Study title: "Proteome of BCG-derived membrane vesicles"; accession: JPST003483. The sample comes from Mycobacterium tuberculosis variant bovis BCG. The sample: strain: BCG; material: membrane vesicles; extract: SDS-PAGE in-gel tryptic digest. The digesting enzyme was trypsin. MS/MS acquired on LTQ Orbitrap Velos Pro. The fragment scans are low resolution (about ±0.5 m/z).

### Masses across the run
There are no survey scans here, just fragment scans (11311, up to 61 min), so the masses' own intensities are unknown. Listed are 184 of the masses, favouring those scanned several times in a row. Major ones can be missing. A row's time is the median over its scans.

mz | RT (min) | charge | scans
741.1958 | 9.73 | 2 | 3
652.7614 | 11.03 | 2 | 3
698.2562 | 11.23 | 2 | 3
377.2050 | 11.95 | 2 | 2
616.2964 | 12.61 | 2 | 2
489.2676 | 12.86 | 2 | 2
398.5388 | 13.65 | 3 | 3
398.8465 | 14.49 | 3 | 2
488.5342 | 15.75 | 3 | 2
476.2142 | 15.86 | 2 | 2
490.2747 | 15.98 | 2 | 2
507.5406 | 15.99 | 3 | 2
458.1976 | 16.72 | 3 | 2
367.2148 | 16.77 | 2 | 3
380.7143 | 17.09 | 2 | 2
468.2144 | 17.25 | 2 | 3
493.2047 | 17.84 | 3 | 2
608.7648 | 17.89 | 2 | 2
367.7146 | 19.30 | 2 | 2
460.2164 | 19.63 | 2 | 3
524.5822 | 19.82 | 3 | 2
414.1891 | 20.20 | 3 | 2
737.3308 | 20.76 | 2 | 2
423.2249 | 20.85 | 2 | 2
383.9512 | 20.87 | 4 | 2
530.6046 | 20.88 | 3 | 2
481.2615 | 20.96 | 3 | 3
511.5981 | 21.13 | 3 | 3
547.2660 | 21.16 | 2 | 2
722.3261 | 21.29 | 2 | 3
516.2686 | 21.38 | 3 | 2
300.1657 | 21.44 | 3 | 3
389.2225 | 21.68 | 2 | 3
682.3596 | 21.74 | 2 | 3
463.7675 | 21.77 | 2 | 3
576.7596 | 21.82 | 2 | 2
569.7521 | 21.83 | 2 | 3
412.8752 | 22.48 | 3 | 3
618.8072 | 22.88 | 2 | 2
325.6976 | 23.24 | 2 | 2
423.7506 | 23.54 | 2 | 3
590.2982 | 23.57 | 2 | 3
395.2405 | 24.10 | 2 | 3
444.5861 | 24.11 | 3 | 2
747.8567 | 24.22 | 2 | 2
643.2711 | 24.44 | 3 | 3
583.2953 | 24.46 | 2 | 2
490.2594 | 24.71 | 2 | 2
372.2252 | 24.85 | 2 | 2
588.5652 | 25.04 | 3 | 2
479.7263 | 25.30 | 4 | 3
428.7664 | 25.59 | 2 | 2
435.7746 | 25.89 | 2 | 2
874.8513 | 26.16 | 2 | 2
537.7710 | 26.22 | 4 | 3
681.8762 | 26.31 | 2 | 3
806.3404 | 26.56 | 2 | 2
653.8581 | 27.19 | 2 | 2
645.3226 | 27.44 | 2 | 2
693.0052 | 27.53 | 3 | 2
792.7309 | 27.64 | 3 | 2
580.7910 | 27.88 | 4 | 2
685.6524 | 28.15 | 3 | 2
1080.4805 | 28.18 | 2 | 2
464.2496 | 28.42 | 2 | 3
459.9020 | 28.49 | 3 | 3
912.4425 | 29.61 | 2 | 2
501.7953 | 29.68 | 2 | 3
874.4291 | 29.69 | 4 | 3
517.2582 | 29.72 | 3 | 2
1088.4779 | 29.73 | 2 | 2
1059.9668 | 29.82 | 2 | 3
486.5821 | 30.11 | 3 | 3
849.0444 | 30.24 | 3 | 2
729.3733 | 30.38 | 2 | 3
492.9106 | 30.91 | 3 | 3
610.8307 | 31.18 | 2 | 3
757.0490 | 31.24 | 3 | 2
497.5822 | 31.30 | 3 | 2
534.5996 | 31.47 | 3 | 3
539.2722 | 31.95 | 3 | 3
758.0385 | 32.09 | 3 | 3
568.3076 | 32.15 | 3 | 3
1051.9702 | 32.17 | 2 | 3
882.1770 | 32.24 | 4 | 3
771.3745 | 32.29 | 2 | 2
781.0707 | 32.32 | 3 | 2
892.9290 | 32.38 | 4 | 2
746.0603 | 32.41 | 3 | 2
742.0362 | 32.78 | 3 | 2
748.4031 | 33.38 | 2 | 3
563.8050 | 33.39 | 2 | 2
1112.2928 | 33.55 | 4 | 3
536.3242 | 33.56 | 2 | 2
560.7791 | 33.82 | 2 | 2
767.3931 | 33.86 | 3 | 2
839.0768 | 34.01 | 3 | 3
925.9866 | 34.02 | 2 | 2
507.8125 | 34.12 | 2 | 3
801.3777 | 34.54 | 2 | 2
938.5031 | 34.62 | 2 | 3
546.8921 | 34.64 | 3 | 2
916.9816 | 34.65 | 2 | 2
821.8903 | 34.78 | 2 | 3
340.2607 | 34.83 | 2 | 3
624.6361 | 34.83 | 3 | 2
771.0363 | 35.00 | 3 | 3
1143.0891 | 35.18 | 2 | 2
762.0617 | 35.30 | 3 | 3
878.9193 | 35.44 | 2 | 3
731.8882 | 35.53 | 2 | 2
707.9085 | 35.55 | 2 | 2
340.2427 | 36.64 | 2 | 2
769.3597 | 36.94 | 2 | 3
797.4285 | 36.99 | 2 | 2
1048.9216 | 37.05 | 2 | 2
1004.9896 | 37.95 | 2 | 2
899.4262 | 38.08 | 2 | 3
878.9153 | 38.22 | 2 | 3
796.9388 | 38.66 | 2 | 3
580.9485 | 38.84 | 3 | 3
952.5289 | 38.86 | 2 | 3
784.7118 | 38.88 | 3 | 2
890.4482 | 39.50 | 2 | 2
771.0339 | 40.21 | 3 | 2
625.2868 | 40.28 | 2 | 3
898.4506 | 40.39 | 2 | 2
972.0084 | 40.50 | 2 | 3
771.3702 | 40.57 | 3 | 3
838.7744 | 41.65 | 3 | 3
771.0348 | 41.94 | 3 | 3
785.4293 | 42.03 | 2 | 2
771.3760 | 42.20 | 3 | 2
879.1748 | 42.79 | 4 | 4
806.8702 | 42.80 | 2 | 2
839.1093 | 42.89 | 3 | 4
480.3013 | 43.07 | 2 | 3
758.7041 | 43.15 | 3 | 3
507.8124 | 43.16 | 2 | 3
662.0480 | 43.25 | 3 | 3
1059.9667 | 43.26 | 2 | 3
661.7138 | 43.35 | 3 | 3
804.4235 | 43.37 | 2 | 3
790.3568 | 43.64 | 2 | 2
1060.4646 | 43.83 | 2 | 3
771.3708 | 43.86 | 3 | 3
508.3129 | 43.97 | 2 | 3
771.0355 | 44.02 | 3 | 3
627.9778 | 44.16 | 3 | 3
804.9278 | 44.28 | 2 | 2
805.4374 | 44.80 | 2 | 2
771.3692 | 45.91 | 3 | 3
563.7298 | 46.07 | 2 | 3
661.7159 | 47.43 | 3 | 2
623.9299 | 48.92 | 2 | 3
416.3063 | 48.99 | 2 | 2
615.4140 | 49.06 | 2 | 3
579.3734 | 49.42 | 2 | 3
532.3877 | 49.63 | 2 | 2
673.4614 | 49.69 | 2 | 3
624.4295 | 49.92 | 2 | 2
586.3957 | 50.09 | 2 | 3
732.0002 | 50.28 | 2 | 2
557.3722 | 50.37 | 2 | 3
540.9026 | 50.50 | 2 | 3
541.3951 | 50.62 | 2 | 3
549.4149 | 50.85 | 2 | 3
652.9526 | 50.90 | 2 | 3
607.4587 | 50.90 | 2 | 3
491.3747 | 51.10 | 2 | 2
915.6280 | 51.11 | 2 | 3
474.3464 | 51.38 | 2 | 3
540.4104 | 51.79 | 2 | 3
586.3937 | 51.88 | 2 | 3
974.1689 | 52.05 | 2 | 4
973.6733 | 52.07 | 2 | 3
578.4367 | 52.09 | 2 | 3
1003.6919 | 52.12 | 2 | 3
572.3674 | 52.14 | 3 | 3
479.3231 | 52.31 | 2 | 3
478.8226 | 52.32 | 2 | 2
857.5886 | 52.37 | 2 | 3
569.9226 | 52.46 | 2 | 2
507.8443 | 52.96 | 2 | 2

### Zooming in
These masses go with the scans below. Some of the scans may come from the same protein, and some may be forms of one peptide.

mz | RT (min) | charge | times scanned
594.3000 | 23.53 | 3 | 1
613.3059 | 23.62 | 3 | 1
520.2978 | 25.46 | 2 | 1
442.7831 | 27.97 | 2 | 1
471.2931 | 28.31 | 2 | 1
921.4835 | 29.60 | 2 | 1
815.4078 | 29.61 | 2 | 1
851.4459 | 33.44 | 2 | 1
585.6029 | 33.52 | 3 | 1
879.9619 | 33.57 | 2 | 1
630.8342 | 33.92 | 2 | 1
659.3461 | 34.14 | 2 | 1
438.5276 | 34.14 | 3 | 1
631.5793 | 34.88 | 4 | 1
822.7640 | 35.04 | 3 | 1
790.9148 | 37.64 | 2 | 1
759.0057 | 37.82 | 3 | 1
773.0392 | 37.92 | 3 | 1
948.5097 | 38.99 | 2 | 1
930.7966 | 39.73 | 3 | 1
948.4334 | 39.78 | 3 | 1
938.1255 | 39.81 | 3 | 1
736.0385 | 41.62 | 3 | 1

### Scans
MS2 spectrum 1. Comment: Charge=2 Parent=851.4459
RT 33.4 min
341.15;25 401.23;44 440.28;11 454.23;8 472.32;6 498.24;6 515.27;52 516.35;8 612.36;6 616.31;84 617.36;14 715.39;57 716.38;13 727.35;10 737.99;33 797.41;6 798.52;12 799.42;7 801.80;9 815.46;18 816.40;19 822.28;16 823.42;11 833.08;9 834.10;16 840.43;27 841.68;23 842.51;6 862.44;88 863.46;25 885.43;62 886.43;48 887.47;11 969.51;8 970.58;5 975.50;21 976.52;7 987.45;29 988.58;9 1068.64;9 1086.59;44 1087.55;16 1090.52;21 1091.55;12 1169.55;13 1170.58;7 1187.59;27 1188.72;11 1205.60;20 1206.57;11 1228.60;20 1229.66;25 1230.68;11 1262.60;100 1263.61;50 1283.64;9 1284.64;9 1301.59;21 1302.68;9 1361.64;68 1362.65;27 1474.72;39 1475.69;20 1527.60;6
First choice: VQIVGDDIFVTNPER
P(correct): 0.99
Fragment matches: b3 (341.15), y3 (401.23), b4 (440.28), y4-NH3 (498.24), y4 (515.27), y4 13C (516.35), b6 (612.36), y5 (616.31), y5 13C (617.36), y6 (715.39), y6 13C (716.38), b7 (727.35), y13^2+ (737.99), y14^2+ (801.80), b8 (840.43), y7 (862.44), y7 13C (863.46), b9-H2O (969.51), y8 (975.50), y8 13C (976.52), b9 (987.45), b9 13C (988.58), b10-H2O (1068.64), b10 (1086.59), b10 13C (1087.55), y9 (1090.52), y9 13C (1091.55), b11-H2O (1169.55), b11 (1187.59), b11 13C (1188.72), y10 (1205.60), y10 13C (1206.57), y11 (1262.60), y11 13C (1263.61), b12-H2O (1283.64), b12-NH3 (1284.64), b12 (1301.59), b12 13C (1302.68), y12 (1361.64), y12 13C (1362.65), y13 (1474.72), y13 13C (1475.69), b14 (1527.60)

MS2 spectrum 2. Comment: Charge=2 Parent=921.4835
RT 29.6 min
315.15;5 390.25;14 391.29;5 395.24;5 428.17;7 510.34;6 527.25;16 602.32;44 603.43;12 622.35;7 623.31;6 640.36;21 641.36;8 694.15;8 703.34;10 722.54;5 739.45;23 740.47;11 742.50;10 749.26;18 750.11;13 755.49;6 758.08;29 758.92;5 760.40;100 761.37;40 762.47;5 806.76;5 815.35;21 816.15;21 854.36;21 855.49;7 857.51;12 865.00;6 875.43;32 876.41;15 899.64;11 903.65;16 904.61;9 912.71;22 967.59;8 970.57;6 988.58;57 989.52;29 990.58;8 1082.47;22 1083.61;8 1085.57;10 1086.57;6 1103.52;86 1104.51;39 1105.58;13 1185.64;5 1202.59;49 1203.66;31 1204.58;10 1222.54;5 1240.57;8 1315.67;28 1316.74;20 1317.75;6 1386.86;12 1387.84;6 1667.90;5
First choice: LVDQALVDLDGTPDKSR
P(correct): 0.99
Fragment matches: y3 (390.25), y3 13C (391.29), a4 (428.17), b5-NH3 (510.34), b5 (527.25), y5 (602.32), y5 13C (603.43), b6-H2O (622.35), b6 (640.36), b6 13C (641.36), y13^2+ (694.15), y6 (703.34), b7-NH3 (722.54), b7 (739.45), b7 13C (740.47), y14^2+ (758.08), y7 (760.40), y7 13C (761.37), y15^2+ (815.35), b8 (854.36), b8 13C (855.49), y16^2+ (865.00), y8 (875.43), y8 13C (876.41), precursor-H2O^2+ (912.71), b9 (967.59), y9-H2O (970.57), y9 (988.58), y9 13C (989.52), b10 (1082.47), b10 13C (1083.61), y10-H2O (1085.57), y10 (1103.52), y10 13C (1104.51), y11-NH3 (1185.64), y11 (1202.59), y11 13C (1203.66), b12-H2O (1222.54), b12 (1240.57), y12 (1315.67), y12 13C (1316.74), y13 (1386.86), y13 13C (1387.84), b16 (1667.90)

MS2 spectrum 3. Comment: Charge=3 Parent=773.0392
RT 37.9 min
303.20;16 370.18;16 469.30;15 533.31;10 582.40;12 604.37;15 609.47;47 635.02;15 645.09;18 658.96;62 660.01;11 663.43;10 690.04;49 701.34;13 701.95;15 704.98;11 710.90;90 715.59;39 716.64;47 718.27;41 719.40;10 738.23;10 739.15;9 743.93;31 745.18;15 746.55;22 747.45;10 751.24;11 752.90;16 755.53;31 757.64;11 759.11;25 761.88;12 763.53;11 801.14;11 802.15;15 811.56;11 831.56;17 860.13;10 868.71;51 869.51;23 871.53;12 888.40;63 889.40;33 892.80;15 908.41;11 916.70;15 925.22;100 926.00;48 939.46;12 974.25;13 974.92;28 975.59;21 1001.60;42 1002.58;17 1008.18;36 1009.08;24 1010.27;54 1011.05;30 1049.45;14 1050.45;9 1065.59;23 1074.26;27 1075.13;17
First choice: none found

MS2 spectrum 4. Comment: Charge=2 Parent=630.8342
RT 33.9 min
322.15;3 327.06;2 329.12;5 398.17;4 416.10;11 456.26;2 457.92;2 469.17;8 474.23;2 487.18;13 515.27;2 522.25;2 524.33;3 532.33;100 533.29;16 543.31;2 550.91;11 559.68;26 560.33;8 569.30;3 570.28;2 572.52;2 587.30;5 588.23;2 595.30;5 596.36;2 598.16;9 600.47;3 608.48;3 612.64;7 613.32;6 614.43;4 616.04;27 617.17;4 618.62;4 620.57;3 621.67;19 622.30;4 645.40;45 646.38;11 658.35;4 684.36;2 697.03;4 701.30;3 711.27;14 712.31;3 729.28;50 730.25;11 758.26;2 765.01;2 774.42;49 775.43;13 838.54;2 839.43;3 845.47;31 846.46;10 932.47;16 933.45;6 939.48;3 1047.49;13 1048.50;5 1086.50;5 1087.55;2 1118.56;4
First choice: AAADSAELPLFR
P(correct): 0.99
Fragment matches: y2 (322.15), b4 (329.12), b5-H2O (398.17), b5 (416.10), b6-H2O (469.17), b6 (487.18), y4-NH3 (515.27), y9^2+ (524.33), y4 (532.33), y4 13C (533.29), y10-H2O^2+ (550.91), y10^2+ (559.68), y11^2+ (595.30), b7-H2O (598.16), precursor-H2O^2+ (621.67), y5 (645.40), y5 13C (646.38), a8 (701.30), b8-H2O (711.27), b8-H2O 13C (712.31), b8 (729.28), b8 13C (730.25), y6 (774.42), y6 13C (775.43), y7 (845.47), y7 13C (846.46), y8 (932.47), y8 13C (933.45), b10 (939.48), y9 (1047.49), y9 13C (1048.50), b11 (1086.50), b11 13C (1087.55), y10 (1118.56)

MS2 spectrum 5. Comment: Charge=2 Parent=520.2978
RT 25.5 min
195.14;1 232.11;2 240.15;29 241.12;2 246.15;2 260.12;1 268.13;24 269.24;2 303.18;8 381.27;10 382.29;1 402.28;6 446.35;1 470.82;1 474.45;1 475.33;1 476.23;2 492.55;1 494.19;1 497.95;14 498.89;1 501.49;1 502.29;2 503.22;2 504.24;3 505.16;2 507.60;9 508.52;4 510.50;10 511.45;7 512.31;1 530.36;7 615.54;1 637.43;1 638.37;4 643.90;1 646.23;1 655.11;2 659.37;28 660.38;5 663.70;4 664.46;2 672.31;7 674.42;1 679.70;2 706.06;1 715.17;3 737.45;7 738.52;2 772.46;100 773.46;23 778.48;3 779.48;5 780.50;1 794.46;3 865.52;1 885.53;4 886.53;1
First choice: (cam)-PIIEQVGAR
P(correct): 0.85
Fragment matches: a2 (240.15), b2 (268.13), y3 (303.18), b3 (381.27), b3 13C (382.29), y4 (402.28), b4 (510.50), y5 (530.36), b5 (638.37), y6 (659.37), y6 13C (660.38), b6 (737.45), b6 13C (738.52), y7 (772.46), y7 13C (773.46), b7 (794.46), y8 (885.53), y8 13C (886.53)

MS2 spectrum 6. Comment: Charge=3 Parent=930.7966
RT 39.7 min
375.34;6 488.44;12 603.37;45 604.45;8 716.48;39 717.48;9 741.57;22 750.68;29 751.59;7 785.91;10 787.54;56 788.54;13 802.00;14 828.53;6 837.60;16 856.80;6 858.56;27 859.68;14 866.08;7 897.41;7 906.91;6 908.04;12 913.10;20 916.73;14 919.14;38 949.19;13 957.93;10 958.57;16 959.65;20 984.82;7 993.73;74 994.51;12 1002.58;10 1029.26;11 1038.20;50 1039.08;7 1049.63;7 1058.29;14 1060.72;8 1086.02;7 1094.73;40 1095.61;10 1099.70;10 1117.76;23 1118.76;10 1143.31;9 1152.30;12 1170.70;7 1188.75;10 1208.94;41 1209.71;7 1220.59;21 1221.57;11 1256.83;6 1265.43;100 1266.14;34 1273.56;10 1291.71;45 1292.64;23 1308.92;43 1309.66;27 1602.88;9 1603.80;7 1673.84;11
First choice: EGLSTGLGDEGGFAPDVAGTTAALDLISR
P(correct): 0.99
Fragment matches: y3 (375.34), y4 (488.44), y5 (603.37), y5 13C (604.45), y6 (716.48), y6 13C (717.48), y15-H2O^2+ (741.57), y15^2+ (750.68), y16^2+ (785.91), y7 (787.54), y7 13C (788.54), b17^2+ (802.00), b18-H2O^2+ (828.53), b18^2+ (837.60), y8 (858.56), b19^2+ (866.08), y19^2+ or b20^2+ (916.73), b21-H2O^2+ (957.93), y9 (959.65), b22-H2O^2+ (993.73), b22^2+ (1002.58), b23-H2O^2+ (1029.26), b23^2+ (1038.20), y22-H2O^2+ (1058.29), y10 (1060.72), b24^2+ (1094.73), y11-H2O (1099.70), y11 (1117.76), y11 13C (1118.76), b25-H2O^2+ or y24-H2O^2+ (1143.31), y24^2+ or b25^2+ (1152.30), y12-H2O (1170.70), y12 (1188.75), b26^2+ (1208.94), b13 (1220.59), b13 13C (1221.57), b27^2+ (1265.43), b14 (1291.71), b14 13C (1292.64), b28^2+ (1308.92), b17 (1602.88), b17 13C (1603.80), b18 (1673.84)

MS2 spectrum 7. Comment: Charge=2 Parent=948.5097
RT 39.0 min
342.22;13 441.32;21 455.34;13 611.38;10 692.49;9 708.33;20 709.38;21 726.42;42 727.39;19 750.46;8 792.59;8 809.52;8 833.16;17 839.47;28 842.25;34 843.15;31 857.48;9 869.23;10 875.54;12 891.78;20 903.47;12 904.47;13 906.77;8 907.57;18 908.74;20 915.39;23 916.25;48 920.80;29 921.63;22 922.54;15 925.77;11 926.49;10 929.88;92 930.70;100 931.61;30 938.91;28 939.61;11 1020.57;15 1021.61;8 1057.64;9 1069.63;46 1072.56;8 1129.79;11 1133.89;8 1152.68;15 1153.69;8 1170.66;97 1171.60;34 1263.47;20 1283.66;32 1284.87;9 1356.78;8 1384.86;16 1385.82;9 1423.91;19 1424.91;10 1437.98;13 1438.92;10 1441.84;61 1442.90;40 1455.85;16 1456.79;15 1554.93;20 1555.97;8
First choice: VNQIGTLTETLDAVTLAH
P(correct): 0.99
Fragment matches: b3 (342.22), y4 (441.32), b4 (455.34), y6 (611.38), y7-H2O or b7-H2O (708.33), b7-NH3 or y7-NH3 (709.38), y7 or b7 (726.42), b8-H2O (809.52), y8 (839.47), y16^2+ (842.25), b10 (1057.64), y10 (1069.63), b11-H2O or y11-H2O (1152.68), y11 (1170.66), y11 13C (1171.60), y12 (1283.66), b13 (1356.78), y13 (1384.86), y13 13C (1385.82), y14 (1441.84), y14 13C (1442.90), b14 (1455.85), b14 13C (1456.79), y15 (1554.93), y15 13C (1555.97)

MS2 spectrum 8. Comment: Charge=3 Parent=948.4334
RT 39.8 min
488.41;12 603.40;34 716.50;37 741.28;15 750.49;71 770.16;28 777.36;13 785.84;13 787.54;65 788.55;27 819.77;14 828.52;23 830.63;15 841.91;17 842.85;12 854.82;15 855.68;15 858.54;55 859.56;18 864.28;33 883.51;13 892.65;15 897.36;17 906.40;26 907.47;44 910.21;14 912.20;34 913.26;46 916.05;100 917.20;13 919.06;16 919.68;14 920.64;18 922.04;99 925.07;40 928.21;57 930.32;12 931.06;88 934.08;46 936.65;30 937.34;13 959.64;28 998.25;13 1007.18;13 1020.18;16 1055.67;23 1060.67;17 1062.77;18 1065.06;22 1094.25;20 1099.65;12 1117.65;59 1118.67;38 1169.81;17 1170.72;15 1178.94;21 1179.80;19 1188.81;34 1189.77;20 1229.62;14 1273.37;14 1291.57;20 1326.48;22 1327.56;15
Against scan 6, the neutral mass is about 52.91 Da heavier. Shared peaks include scan 6's y6, y7, y8, y9, y10, y11, y12 and y15^2+. Shifted by that mass, divided by the ion's charge: scan 6's b17^2+ to 828.52, b18^2+ to 864.28, b19^2+ to 892.65, b27^2+ to 1291.57.
First choice: EGLSTGLGDEGGFAPDVAGTTAALDLISR with an iron(III) ion in place of three protons (+52.911 Da) (unlocalised)
P(correct): 0.90
Fragment matches: y4 (488.41), y5 (603.40), y6 (716.50), y15^2+ (750.49), y7 (787.54), y7 13C (788.55), b17^2+ (828.52), y8 (858.54), b18^2+ (864.28), b19-H2O^2+ (883.51), b19^2+ (892.65), b20-H2O^2+ (934.08), y9 (959.64), b22-H2O^2+ (1020.18), b23-H2O^2+ (1055.67), y10 (1060.67), y11-H2O (1099.65), y11 (1117.65), y11 13C (1118.67), y24^2+ or b25^2+ (1178.94), y12 (1188.81), y12 13C (1189.77), b27^2+ (1291.57)

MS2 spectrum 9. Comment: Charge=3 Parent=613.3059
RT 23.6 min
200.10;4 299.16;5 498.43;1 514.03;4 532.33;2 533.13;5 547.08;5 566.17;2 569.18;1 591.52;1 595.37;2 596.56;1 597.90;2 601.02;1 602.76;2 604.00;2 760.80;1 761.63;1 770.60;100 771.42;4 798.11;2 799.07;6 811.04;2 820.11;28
First choice: (cam)-AAVPSGASTGEHEAVELR
P(correct): 0.35
Fragment matches: b2 (200.10), b3 (299.16), y15^3+ (514.03), y16^3+ (547.08), y15^2+ (770.60), y16^2+ (820.11)

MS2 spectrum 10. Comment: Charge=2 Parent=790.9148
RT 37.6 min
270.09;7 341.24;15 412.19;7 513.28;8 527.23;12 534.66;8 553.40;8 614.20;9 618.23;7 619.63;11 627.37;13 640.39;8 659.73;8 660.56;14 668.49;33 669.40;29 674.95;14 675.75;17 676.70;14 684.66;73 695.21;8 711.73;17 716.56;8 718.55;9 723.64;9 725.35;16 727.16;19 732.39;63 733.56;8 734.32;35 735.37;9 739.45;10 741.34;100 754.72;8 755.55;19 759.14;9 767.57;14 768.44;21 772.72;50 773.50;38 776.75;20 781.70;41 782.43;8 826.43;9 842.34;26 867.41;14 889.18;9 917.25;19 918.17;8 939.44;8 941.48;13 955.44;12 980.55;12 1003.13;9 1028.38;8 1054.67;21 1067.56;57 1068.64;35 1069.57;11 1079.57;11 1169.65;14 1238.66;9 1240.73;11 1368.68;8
Against scan 2, this peptide measures about 261.14 Da lighter. Recurring here: that scan's b5, b6, b7 and b12. Shifted by that mass: scan 2's y5 to 341.24 (y3 here), y8 to 614.20 (y6 here), y9 to 727.16 (y7 here), y10 to 842.34 (y8 here), y11 to 941.48 (y9 here).
First choice: LVDQALVDLDGTPD(-h2o)K
P(correct): 0.85
Fragment matches: y3 (341.24), b5 (527.23), y6 (614.20), y12-H2O^2+ (618.23), y12^2+ (627.37), b6 (640.39), y13^2+ (684.66), y7 (727.16), y14^2+ (734.32), b7 (739.45), precursor-H2O^2+ (781.70), y8 (842.34), a9 (939.44), y9 (941.48), y10 (1054.67), b12 (1240.73), y13 (1368.68)

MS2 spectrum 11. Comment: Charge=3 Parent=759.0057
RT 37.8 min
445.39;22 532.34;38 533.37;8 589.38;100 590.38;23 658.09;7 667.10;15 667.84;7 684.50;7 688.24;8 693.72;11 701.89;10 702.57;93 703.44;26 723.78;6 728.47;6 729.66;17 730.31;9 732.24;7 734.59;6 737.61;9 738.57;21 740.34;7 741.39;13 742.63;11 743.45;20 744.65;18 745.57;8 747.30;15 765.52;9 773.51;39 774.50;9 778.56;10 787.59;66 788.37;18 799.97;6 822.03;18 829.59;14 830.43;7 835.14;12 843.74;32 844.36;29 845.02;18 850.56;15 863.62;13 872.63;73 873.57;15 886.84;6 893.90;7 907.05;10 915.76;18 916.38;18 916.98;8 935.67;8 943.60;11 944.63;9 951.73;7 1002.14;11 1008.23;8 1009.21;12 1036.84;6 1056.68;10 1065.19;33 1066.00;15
First choice: none found

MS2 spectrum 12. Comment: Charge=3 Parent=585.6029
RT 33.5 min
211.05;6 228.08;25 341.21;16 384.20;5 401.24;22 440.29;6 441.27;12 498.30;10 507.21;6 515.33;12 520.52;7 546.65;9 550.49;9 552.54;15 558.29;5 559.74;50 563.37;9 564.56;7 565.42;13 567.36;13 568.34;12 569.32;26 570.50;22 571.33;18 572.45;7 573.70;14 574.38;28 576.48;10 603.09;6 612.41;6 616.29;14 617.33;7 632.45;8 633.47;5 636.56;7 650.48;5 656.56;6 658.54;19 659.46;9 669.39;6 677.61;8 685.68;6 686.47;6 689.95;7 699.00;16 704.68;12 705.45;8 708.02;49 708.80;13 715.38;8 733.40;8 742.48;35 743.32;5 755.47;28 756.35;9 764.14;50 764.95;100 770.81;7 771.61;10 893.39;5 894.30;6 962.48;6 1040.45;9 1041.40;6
First choice: none found

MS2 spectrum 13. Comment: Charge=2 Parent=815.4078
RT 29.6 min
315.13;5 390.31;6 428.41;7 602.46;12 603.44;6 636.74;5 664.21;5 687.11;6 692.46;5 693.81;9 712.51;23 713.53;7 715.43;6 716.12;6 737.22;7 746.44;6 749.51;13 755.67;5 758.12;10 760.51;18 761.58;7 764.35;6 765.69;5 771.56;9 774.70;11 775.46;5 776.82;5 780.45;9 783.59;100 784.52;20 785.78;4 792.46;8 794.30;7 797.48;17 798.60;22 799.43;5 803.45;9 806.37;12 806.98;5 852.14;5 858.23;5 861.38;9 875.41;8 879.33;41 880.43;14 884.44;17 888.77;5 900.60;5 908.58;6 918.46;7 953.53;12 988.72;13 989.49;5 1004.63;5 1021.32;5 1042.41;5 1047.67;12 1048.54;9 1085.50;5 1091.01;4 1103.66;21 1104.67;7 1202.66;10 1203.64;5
Relative to scan 2, this peptide measures about 212.15 Da lighter. Recurring here: that scan's y3, y5, y7, y9, y10, y11 and y14^2+. Shifted by that mass: scan 2's b5 to 315.13 (b3 here), b6 to 428.41 (b4 here).
First choice: DQALVDLDGTPDKSR
P(correct): 0.99
Fragment matches: b3 (315.13), y3 (390.31), b4 (428.41), y5 (602.46), y5 13C (603.44), y14^2+ (758.12), y7 (760.51), y7 13C (761.58), precursor-H2O^2+ (806.37), y9 (988.72), y10 (1103.66), y10 13C (1104.67), y11 (1202.66), y11 13C (1203.64)

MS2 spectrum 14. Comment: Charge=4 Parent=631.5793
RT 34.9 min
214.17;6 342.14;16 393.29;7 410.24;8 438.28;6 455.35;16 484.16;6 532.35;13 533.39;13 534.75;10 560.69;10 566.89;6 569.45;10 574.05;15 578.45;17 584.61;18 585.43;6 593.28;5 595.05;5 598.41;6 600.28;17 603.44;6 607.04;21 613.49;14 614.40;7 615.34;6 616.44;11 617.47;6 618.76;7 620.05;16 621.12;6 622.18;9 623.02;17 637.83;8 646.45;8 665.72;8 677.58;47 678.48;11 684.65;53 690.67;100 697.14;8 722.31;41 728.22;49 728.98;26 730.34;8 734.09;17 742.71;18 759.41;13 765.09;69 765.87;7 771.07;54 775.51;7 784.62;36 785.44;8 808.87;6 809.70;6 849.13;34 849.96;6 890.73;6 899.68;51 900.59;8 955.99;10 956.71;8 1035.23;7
First choice: VNQIGTLTETLDAVTLAHH(cam)GGYR
P(correct): 0.50
Other possibilities: VNQIGTLTETLDAVTLAH(cam)HGGYR (0.20)
Too few site-determining ions to place the modification firmly.
Fragment matches for the leading candidate: b2 (214.17), b3 (342.14), b4-NH3 (438.28), b4 (455.35), y9^2+ (534.75), y10^2+ (584.61), y16^3+ (600.28), b6 (613.49), b6 13C (614.40), y11^2+ (620.05), y5 (646.45), y12^2+ (677.58), y19^3+ (690.67), y20^3+ or b14^2+ (728.22), y13^2+ (734.09), y21^3+ (771.07), y14-H2O^2+ (775.51), y14^2+ (784.62), y15^2+ (849.13), y16^2+ (899.68), y17^2+ (955.99), b9 (956.71), y19^2+ (1035.23)

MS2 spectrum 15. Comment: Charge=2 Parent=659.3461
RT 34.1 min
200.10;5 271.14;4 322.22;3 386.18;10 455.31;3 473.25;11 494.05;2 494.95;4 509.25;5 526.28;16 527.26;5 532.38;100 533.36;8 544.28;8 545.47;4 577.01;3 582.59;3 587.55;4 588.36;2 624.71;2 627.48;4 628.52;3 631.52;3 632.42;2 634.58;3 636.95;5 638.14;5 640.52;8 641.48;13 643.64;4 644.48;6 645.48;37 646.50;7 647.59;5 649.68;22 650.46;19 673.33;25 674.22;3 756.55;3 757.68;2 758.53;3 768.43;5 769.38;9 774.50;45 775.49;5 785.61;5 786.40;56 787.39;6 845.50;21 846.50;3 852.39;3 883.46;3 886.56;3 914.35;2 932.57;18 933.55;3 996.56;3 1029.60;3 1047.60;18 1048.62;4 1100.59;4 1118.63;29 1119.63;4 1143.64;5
Relative to scan 4, the neutral mass is about 57.02 Da heavier. The peaks in common include scan 4's y2, y4, y5, y6, y7, y8, y9 and y10. Shifted by that mass: scan 4's b4 to 386.18, b5 to 473.25, b6 to 544.28, b8 to 786.40, b10 to 996.56.
First choice: (cam)-AAADSAELPLFR
P(correct): 0.70
Fragment matches: b2 (200.10), b3 (271.14), y2 (322.22), b4 (386.18), b5-H2O (455.31), b5 (473.25), b6-H2O (526.28), b6-H2O 13C (527.26), y4 (532.38), y4 13C (533.36), b6 (544.28), y5-H2O (627.48), y5 (645.48), y5 13C (646.50), b7 (673.33), b7 13C (674.22), y6-H2O (756.55), b8-H2O (768.43), b8-NH3 (769.38), y6 (774.50), y6 13C (775.49), b8 (786.40), b8 13C (787.39), y7 (845.50), y7 13C (846.50), b9 (883.46), y8 (932.57), y8 13C (933.55), b10 (996.56), y9-H2O (1029.60), y9 (1047.60), y9 13C (1048.62), y10-H2O (1100.59), y10 (1118.63), y10 13C (1119.63), b11 (1143.64)

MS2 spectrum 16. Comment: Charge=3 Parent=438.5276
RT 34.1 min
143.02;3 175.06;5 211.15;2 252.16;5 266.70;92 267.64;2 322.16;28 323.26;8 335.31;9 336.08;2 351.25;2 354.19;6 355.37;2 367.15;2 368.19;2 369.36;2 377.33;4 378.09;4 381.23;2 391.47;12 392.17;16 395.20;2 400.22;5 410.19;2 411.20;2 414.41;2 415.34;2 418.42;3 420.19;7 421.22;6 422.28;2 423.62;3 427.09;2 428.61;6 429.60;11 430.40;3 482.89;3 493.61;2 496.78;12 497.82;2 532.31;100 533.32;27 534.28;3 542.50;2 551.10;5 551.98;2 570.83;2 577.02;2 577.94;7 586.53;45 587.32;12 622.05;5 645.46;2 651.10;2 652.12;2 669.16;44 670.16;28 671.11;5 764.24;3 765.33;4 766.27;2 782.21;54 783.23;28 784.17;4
Against scan 4, the neutral mass is about 52.91 Da heavier. The peaks in common include that scan's y2 and y4. Shifted by that mass, divided by the ion's charge: that scan's b8 to 782.21, y10^2+ to 586.53.
First choice: AAADSAELPLFR + an iron(III) ion in place of three protons (+52.911 Da) (site open)
P(correct): 0.90
Fragment matches: b2 (143.02), y1 (175.06), y4^2+ (266.70), y2 (322.16), b7^2+ (335.31), b8^2+ (391.47), b10^2+ (496.78), y4 (532.31), y4 13C (533.32), y10^2+ (586.53), b7 (669.16), b8-H2O (764.24), b8 (782.21), b8 13C (783.23)

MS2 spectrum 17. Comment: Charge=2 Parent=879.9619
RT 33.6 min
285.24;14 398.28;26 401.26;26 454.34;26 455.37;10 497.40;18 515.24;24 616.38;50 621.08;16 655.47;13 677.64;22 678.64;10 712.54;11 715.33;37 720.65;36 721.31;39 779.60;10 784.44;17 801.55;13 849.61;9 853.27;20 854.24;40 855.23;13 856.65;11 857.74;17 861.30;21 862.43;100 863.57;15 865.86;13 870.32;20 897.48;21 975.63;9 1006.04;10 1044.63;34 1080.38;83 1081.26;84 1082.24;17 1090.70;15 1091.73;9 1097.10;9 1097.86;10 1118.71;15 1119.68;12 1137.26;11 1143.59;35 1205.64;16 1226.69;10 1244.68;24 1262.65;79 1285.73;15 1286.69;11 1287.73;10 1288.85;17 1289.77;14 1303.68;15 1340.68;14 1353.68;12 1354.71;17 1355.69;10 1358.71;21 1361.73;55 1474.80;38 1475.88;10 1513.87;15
Relative to scan 1, the neutral mass is about 57.03 Da heavier. Shared peaks include that scan's y6, y7, y8, y9, y10, y11, y12 and y13. Moved by the same mass: scan 1's b3 to 398.28, b4 to 497.40, b7 to 784.44, b8 to 897.48, b9 to 1044.63.
First choice: (cam)-VQIVGDDIFVTNPER
P(correct): 0.85
Fragment matches: b2 (285.24), b3 (398.28), y3 (401.26), b4 (497.40), y4 (515.24), y5 (616.38), y6 (715.33), b7 (784.44), y7 (862.43), y7 13C (863.57), b8 (897.48), y8 (975.63), b9 (1044.63), y9 (1090.70), y9 13C (1091.73), b10 (1143.59), y10 (1205.64), b11-H2O (1226.69), b11 (1244.68), y11 (1262.65), b12-H2O (1340.68), b12 (1358.71), y12 (1361.73), y13 (1474.80), y13 13C (1475.88)

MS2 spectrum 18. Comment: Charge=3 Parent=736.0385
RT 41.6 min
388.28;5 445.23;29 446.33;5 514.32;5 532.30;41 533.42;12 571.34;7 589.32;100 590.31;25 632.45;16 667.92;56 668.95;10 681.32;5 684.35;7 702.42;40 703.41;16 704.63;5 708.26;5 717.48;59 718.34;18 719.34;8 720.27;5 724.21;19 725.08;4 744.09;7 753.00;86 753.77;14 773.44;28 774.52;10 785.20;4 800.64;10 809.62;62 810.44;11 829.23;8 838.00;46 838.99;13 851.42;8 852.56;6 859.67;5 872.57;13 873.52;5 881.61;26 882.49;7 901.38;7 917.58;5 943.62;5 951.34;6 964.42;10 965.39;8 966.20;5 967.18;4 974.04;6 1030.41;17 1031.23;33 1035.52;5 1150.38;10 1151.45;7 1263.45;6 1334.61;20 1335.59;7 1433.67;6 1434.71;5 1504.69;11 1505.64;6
First choice: SGETEDTMIADLAVAIGSGQIK
P(correct): 0.99
Fragment matches: y3 (388.28), y4 (445.23), y4 13C (446.33), y5-H2O (514.32), y5 (532.30), y5 13C (533.42), y6-H2O (571.34), y6 (589.32), y6 13C (590.31), b12^2+ (632.45), b13^2+ (667.92), y7-H2O (684.35), y7 (702.42), y7 13C (703.41), b14^2+ (717.48), b7 (720.27), b15^2+ (753.00), y8 (773.44), y8 13C (774.52), b16-H2O^2+ (800.64), b16^2+ (809.62), b17^2+ (838.00), b8 (851.42), y9 (872.57), y9 13C (873.52), b18^2+ (881.61), y10 (943.62), b9 (964.42), b20^2+ (974.04), b21^2+ (1030.41), b10 (1035.52), b11 (1150.38), b11 13C (1151.45), b12 (1263.45), b13 (1334.61), b13 13C (1335.59), b14 (1433.67), b14 13C (1434.71), b15 (1504.69), b15 13C (1505.64)

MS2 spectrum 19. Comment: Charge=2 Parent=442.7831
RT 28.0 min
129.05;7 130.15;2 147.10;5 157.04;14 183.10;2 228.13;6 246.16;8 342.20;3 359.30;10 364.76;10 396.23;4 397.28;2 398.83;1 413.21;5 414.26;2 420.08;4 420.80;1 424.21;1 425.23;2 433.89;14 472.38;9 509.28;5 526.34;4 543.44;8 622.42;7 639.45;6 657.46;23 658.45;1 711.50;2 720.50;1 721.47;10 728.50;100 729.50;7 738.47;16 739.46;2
First choice: GVANALLVK
P(correct): 0.99
Fragment matches: y1 (147.10), b2 (157.04), b3 (228.13), y2 (246.16), b4 (342.20), y3 (359.30), y7^2+ (364.76), b5-NH3 (396.23), b5 (413.21), b5 13C (414.26), precursor-H2O^2+ (433.89), y4 (472.38), b6-NH3 (509.28), y5 (543.44), b7-NH3 (622.42), b7 (639.45), y6 (657.46), y6 13C (658.45), b8-H2O (720.50), b8-NH3 (721.47), y7 (728.50), y7 13C (729.50), b8 (738.47), b8 13C (739.46)

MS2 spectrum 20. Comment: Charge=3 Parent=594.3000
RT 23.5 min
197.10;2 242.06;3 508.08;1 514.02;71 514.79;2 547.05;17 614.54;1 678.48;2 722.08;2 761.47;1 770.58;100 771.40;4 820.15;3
First choice: AAVPSGASTGEHEAVELR
P(correct): 0.90
Fragment matches: b3 (242.06), y15^3+ (514.02), y16^3+ (547.05), y15^2+ (770.58), y16^2+ (820.15)

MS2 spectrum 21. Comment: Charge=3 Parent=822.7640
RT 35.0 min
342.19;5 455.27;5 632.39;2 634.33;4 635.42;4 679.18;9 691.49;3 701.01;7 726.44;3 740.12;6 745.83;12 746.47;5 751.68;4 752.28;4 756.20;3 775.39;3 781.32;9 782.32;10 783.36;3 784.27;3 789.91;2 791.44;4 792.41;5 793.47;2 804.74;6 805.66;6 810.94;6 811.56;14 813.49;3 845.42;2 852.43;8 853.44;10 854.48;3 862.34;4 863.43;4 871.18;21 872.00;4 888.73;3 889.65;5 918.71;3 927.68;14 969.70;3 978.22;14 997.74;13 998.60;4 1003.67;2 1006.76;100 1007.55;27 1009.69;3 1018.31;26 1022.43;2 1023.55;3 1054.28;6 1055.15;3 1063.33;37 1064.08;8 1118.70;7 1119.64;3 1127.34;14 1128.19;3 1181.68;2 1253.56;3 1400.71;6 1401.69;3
Against scan 7, the neutral mass is about 570.27 Da heavier. The peaks in common include scan 7's b3 and b4. Shifted by that mass, divided by the ion's charge: that scan's y6 to 1181.68 (y11 here), y16^2+ to 1127.34 (y21^2+ here).
First choice: VNQIGTLTETLDAVTLAHHGGYR
P(correct): 0.90
Fragment matches: b3 (342.19), b4 (455.27), b13^2+ (679.18), y21-H2O^3+ (745.83), y15-H2O^2+ (811.56), y16^2+ or b17^2+ (871.18), y17^2+ (927.68), y18^2+ (978.22), y19-H2O^2+ (997.74), y19^2+ (1006.76), y20^2+ (1063.33), y21^2+ (1127.34), y11 (1181.68)

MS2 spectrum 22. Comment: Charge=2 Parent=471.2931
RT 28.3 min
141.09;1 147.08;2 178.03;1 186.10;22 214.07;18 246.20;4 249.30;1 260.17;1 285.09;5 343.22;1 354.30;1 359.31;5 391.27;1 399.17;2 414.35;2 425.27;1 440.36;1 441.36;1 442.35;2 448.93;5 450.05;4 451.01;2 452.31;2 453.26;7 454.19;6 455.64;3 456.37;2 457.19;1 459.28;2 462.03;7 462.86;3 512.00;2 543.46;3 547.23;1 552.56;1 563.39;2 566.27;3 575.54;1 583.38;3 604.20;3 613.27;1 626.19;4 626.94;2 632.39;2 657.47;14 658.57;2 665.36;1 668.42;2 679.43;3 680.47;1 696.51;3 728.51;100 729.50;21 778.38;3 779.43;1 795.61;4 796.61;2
Relative to scan 19, this peptide measures about 57.02 Da heavier. The peaks in common include scan 19's y1, y2, y3, y5, y6 and y7. Moved by the same mass: scan 19's b2 to 214.07, b3 to 285.09, b7 to 696.51, b8 to 795.61.
First choice: (cam)-GVANALLVK
P(correct): 0.60
Fragment matches: y1 (147.08), a2 (186.10), b2 (214.07), y2 (246.20), b3 (285.09), y3 (359.31), b5-H2O (452.31), b5-NH3 (453.26), y5 (543.46), b6-NH3 (566.27), b6 (583.38), y6 (657.47), y6 13C (658.57), b7-NH3 (679.43), b7-NH3 13C (680.47), b7 (696.51), y7 (728.51), y7 13C (729.50), b8 (795.61), b8 13C (796.61)

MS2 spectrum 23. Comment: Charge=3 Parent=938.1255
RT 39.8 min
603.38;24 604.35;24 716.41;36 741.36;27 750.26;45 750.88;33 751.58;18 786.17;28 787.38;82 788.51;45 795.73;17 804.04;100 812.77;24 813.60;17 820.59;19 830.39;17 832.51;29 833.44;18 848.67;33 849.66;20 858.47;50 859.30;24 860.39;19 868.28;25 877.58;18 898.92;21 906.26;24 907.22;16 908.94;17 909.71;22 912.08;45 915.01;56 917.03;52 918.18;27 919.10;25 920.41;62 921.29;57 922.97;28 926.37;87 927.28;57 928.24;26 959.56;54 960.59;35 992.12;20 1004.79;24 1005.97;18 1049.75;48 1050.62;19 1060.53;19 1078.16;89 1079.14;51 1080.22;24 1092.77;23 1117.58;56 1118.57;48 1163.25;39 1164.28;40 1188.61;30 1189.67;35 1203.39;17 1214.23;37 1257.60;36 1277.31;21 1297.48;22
First choice: no reliable match

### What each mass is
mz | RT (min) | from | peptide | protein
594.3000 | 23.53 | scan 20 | AAVPSGASTGEHEAVELR | eno
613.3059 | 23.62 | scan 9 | (cam)-AAVPSGASTGEHEAVELR (only a guess) | eno, if the peptide is right
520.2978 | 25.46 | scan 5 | (cam)-PIIEQVGAR | a variant or close relative of eno
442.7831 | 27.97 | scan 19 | GVANALLVK | eno
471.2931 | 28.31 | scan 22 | (cam)-GVANALLVK (uncertain) | eno, if the peptide is right
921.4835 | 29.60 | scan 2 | LVDQALVDLDGTPDKSR | eno
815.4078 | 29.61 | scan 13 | DQALVDLDGTPDKSR | eno
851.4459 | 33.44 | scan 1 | VQIVGDDIFVTNPER | eno
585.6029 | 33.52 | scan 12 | unknown | -
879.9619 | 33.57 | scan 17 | (cam)-VQIVGDDIFVTNPER | eno
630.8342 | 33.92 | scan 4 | AAADSAELPLFR | eno
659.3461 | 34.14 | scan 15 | (cam)-AAADSAELPLFR (uncertain) | eno, if the peptide is right
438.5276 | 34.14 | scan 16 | AAADSAELPLFR with an iron(III) ion in place of three protons (+52.911 Da) (unlocalised) | eno
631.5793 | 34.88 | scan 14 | VNQIGTLTETLDAVTLAHH(cam)GGYR (uncertain) | eno, if the peptide is right
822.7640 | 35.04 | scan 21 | VNQIGTLTETLDAVTLAHHGGYR | eno
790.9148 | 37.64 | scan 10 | LVDQALVDLDGTPD(-h2o)K | eno
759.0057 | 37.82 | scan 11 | unknown | -
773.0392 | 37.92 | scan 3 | unknown | -
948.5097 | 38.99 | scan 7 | VNQIGTLTETLDAVTLAH | eno
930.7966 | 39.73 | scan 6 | EGLSTGLGDEGGFAPDVAGTTAALDLISR | eno
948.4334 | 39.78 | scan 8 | EGLSTGLGDEGGFAPDVAGTTAALDLISR with an iron(III) ion in place of three protons (+52.911 Da); the site is not settled | eno
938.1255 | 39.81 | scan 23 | unknown | -
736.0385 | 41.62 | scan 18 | SGETEDTMIADLAVAIGSGQIK | eno

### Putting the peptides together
- Scans 1, 2, 4, 5, 6, 7, 8, 10, 13, 16, 17, 18, 19, 20 and 21: 12 peptides of Enolase (eno, P9WNL1) or of its close relatives. Scans 9, 14, 15 and 22 may belong here too.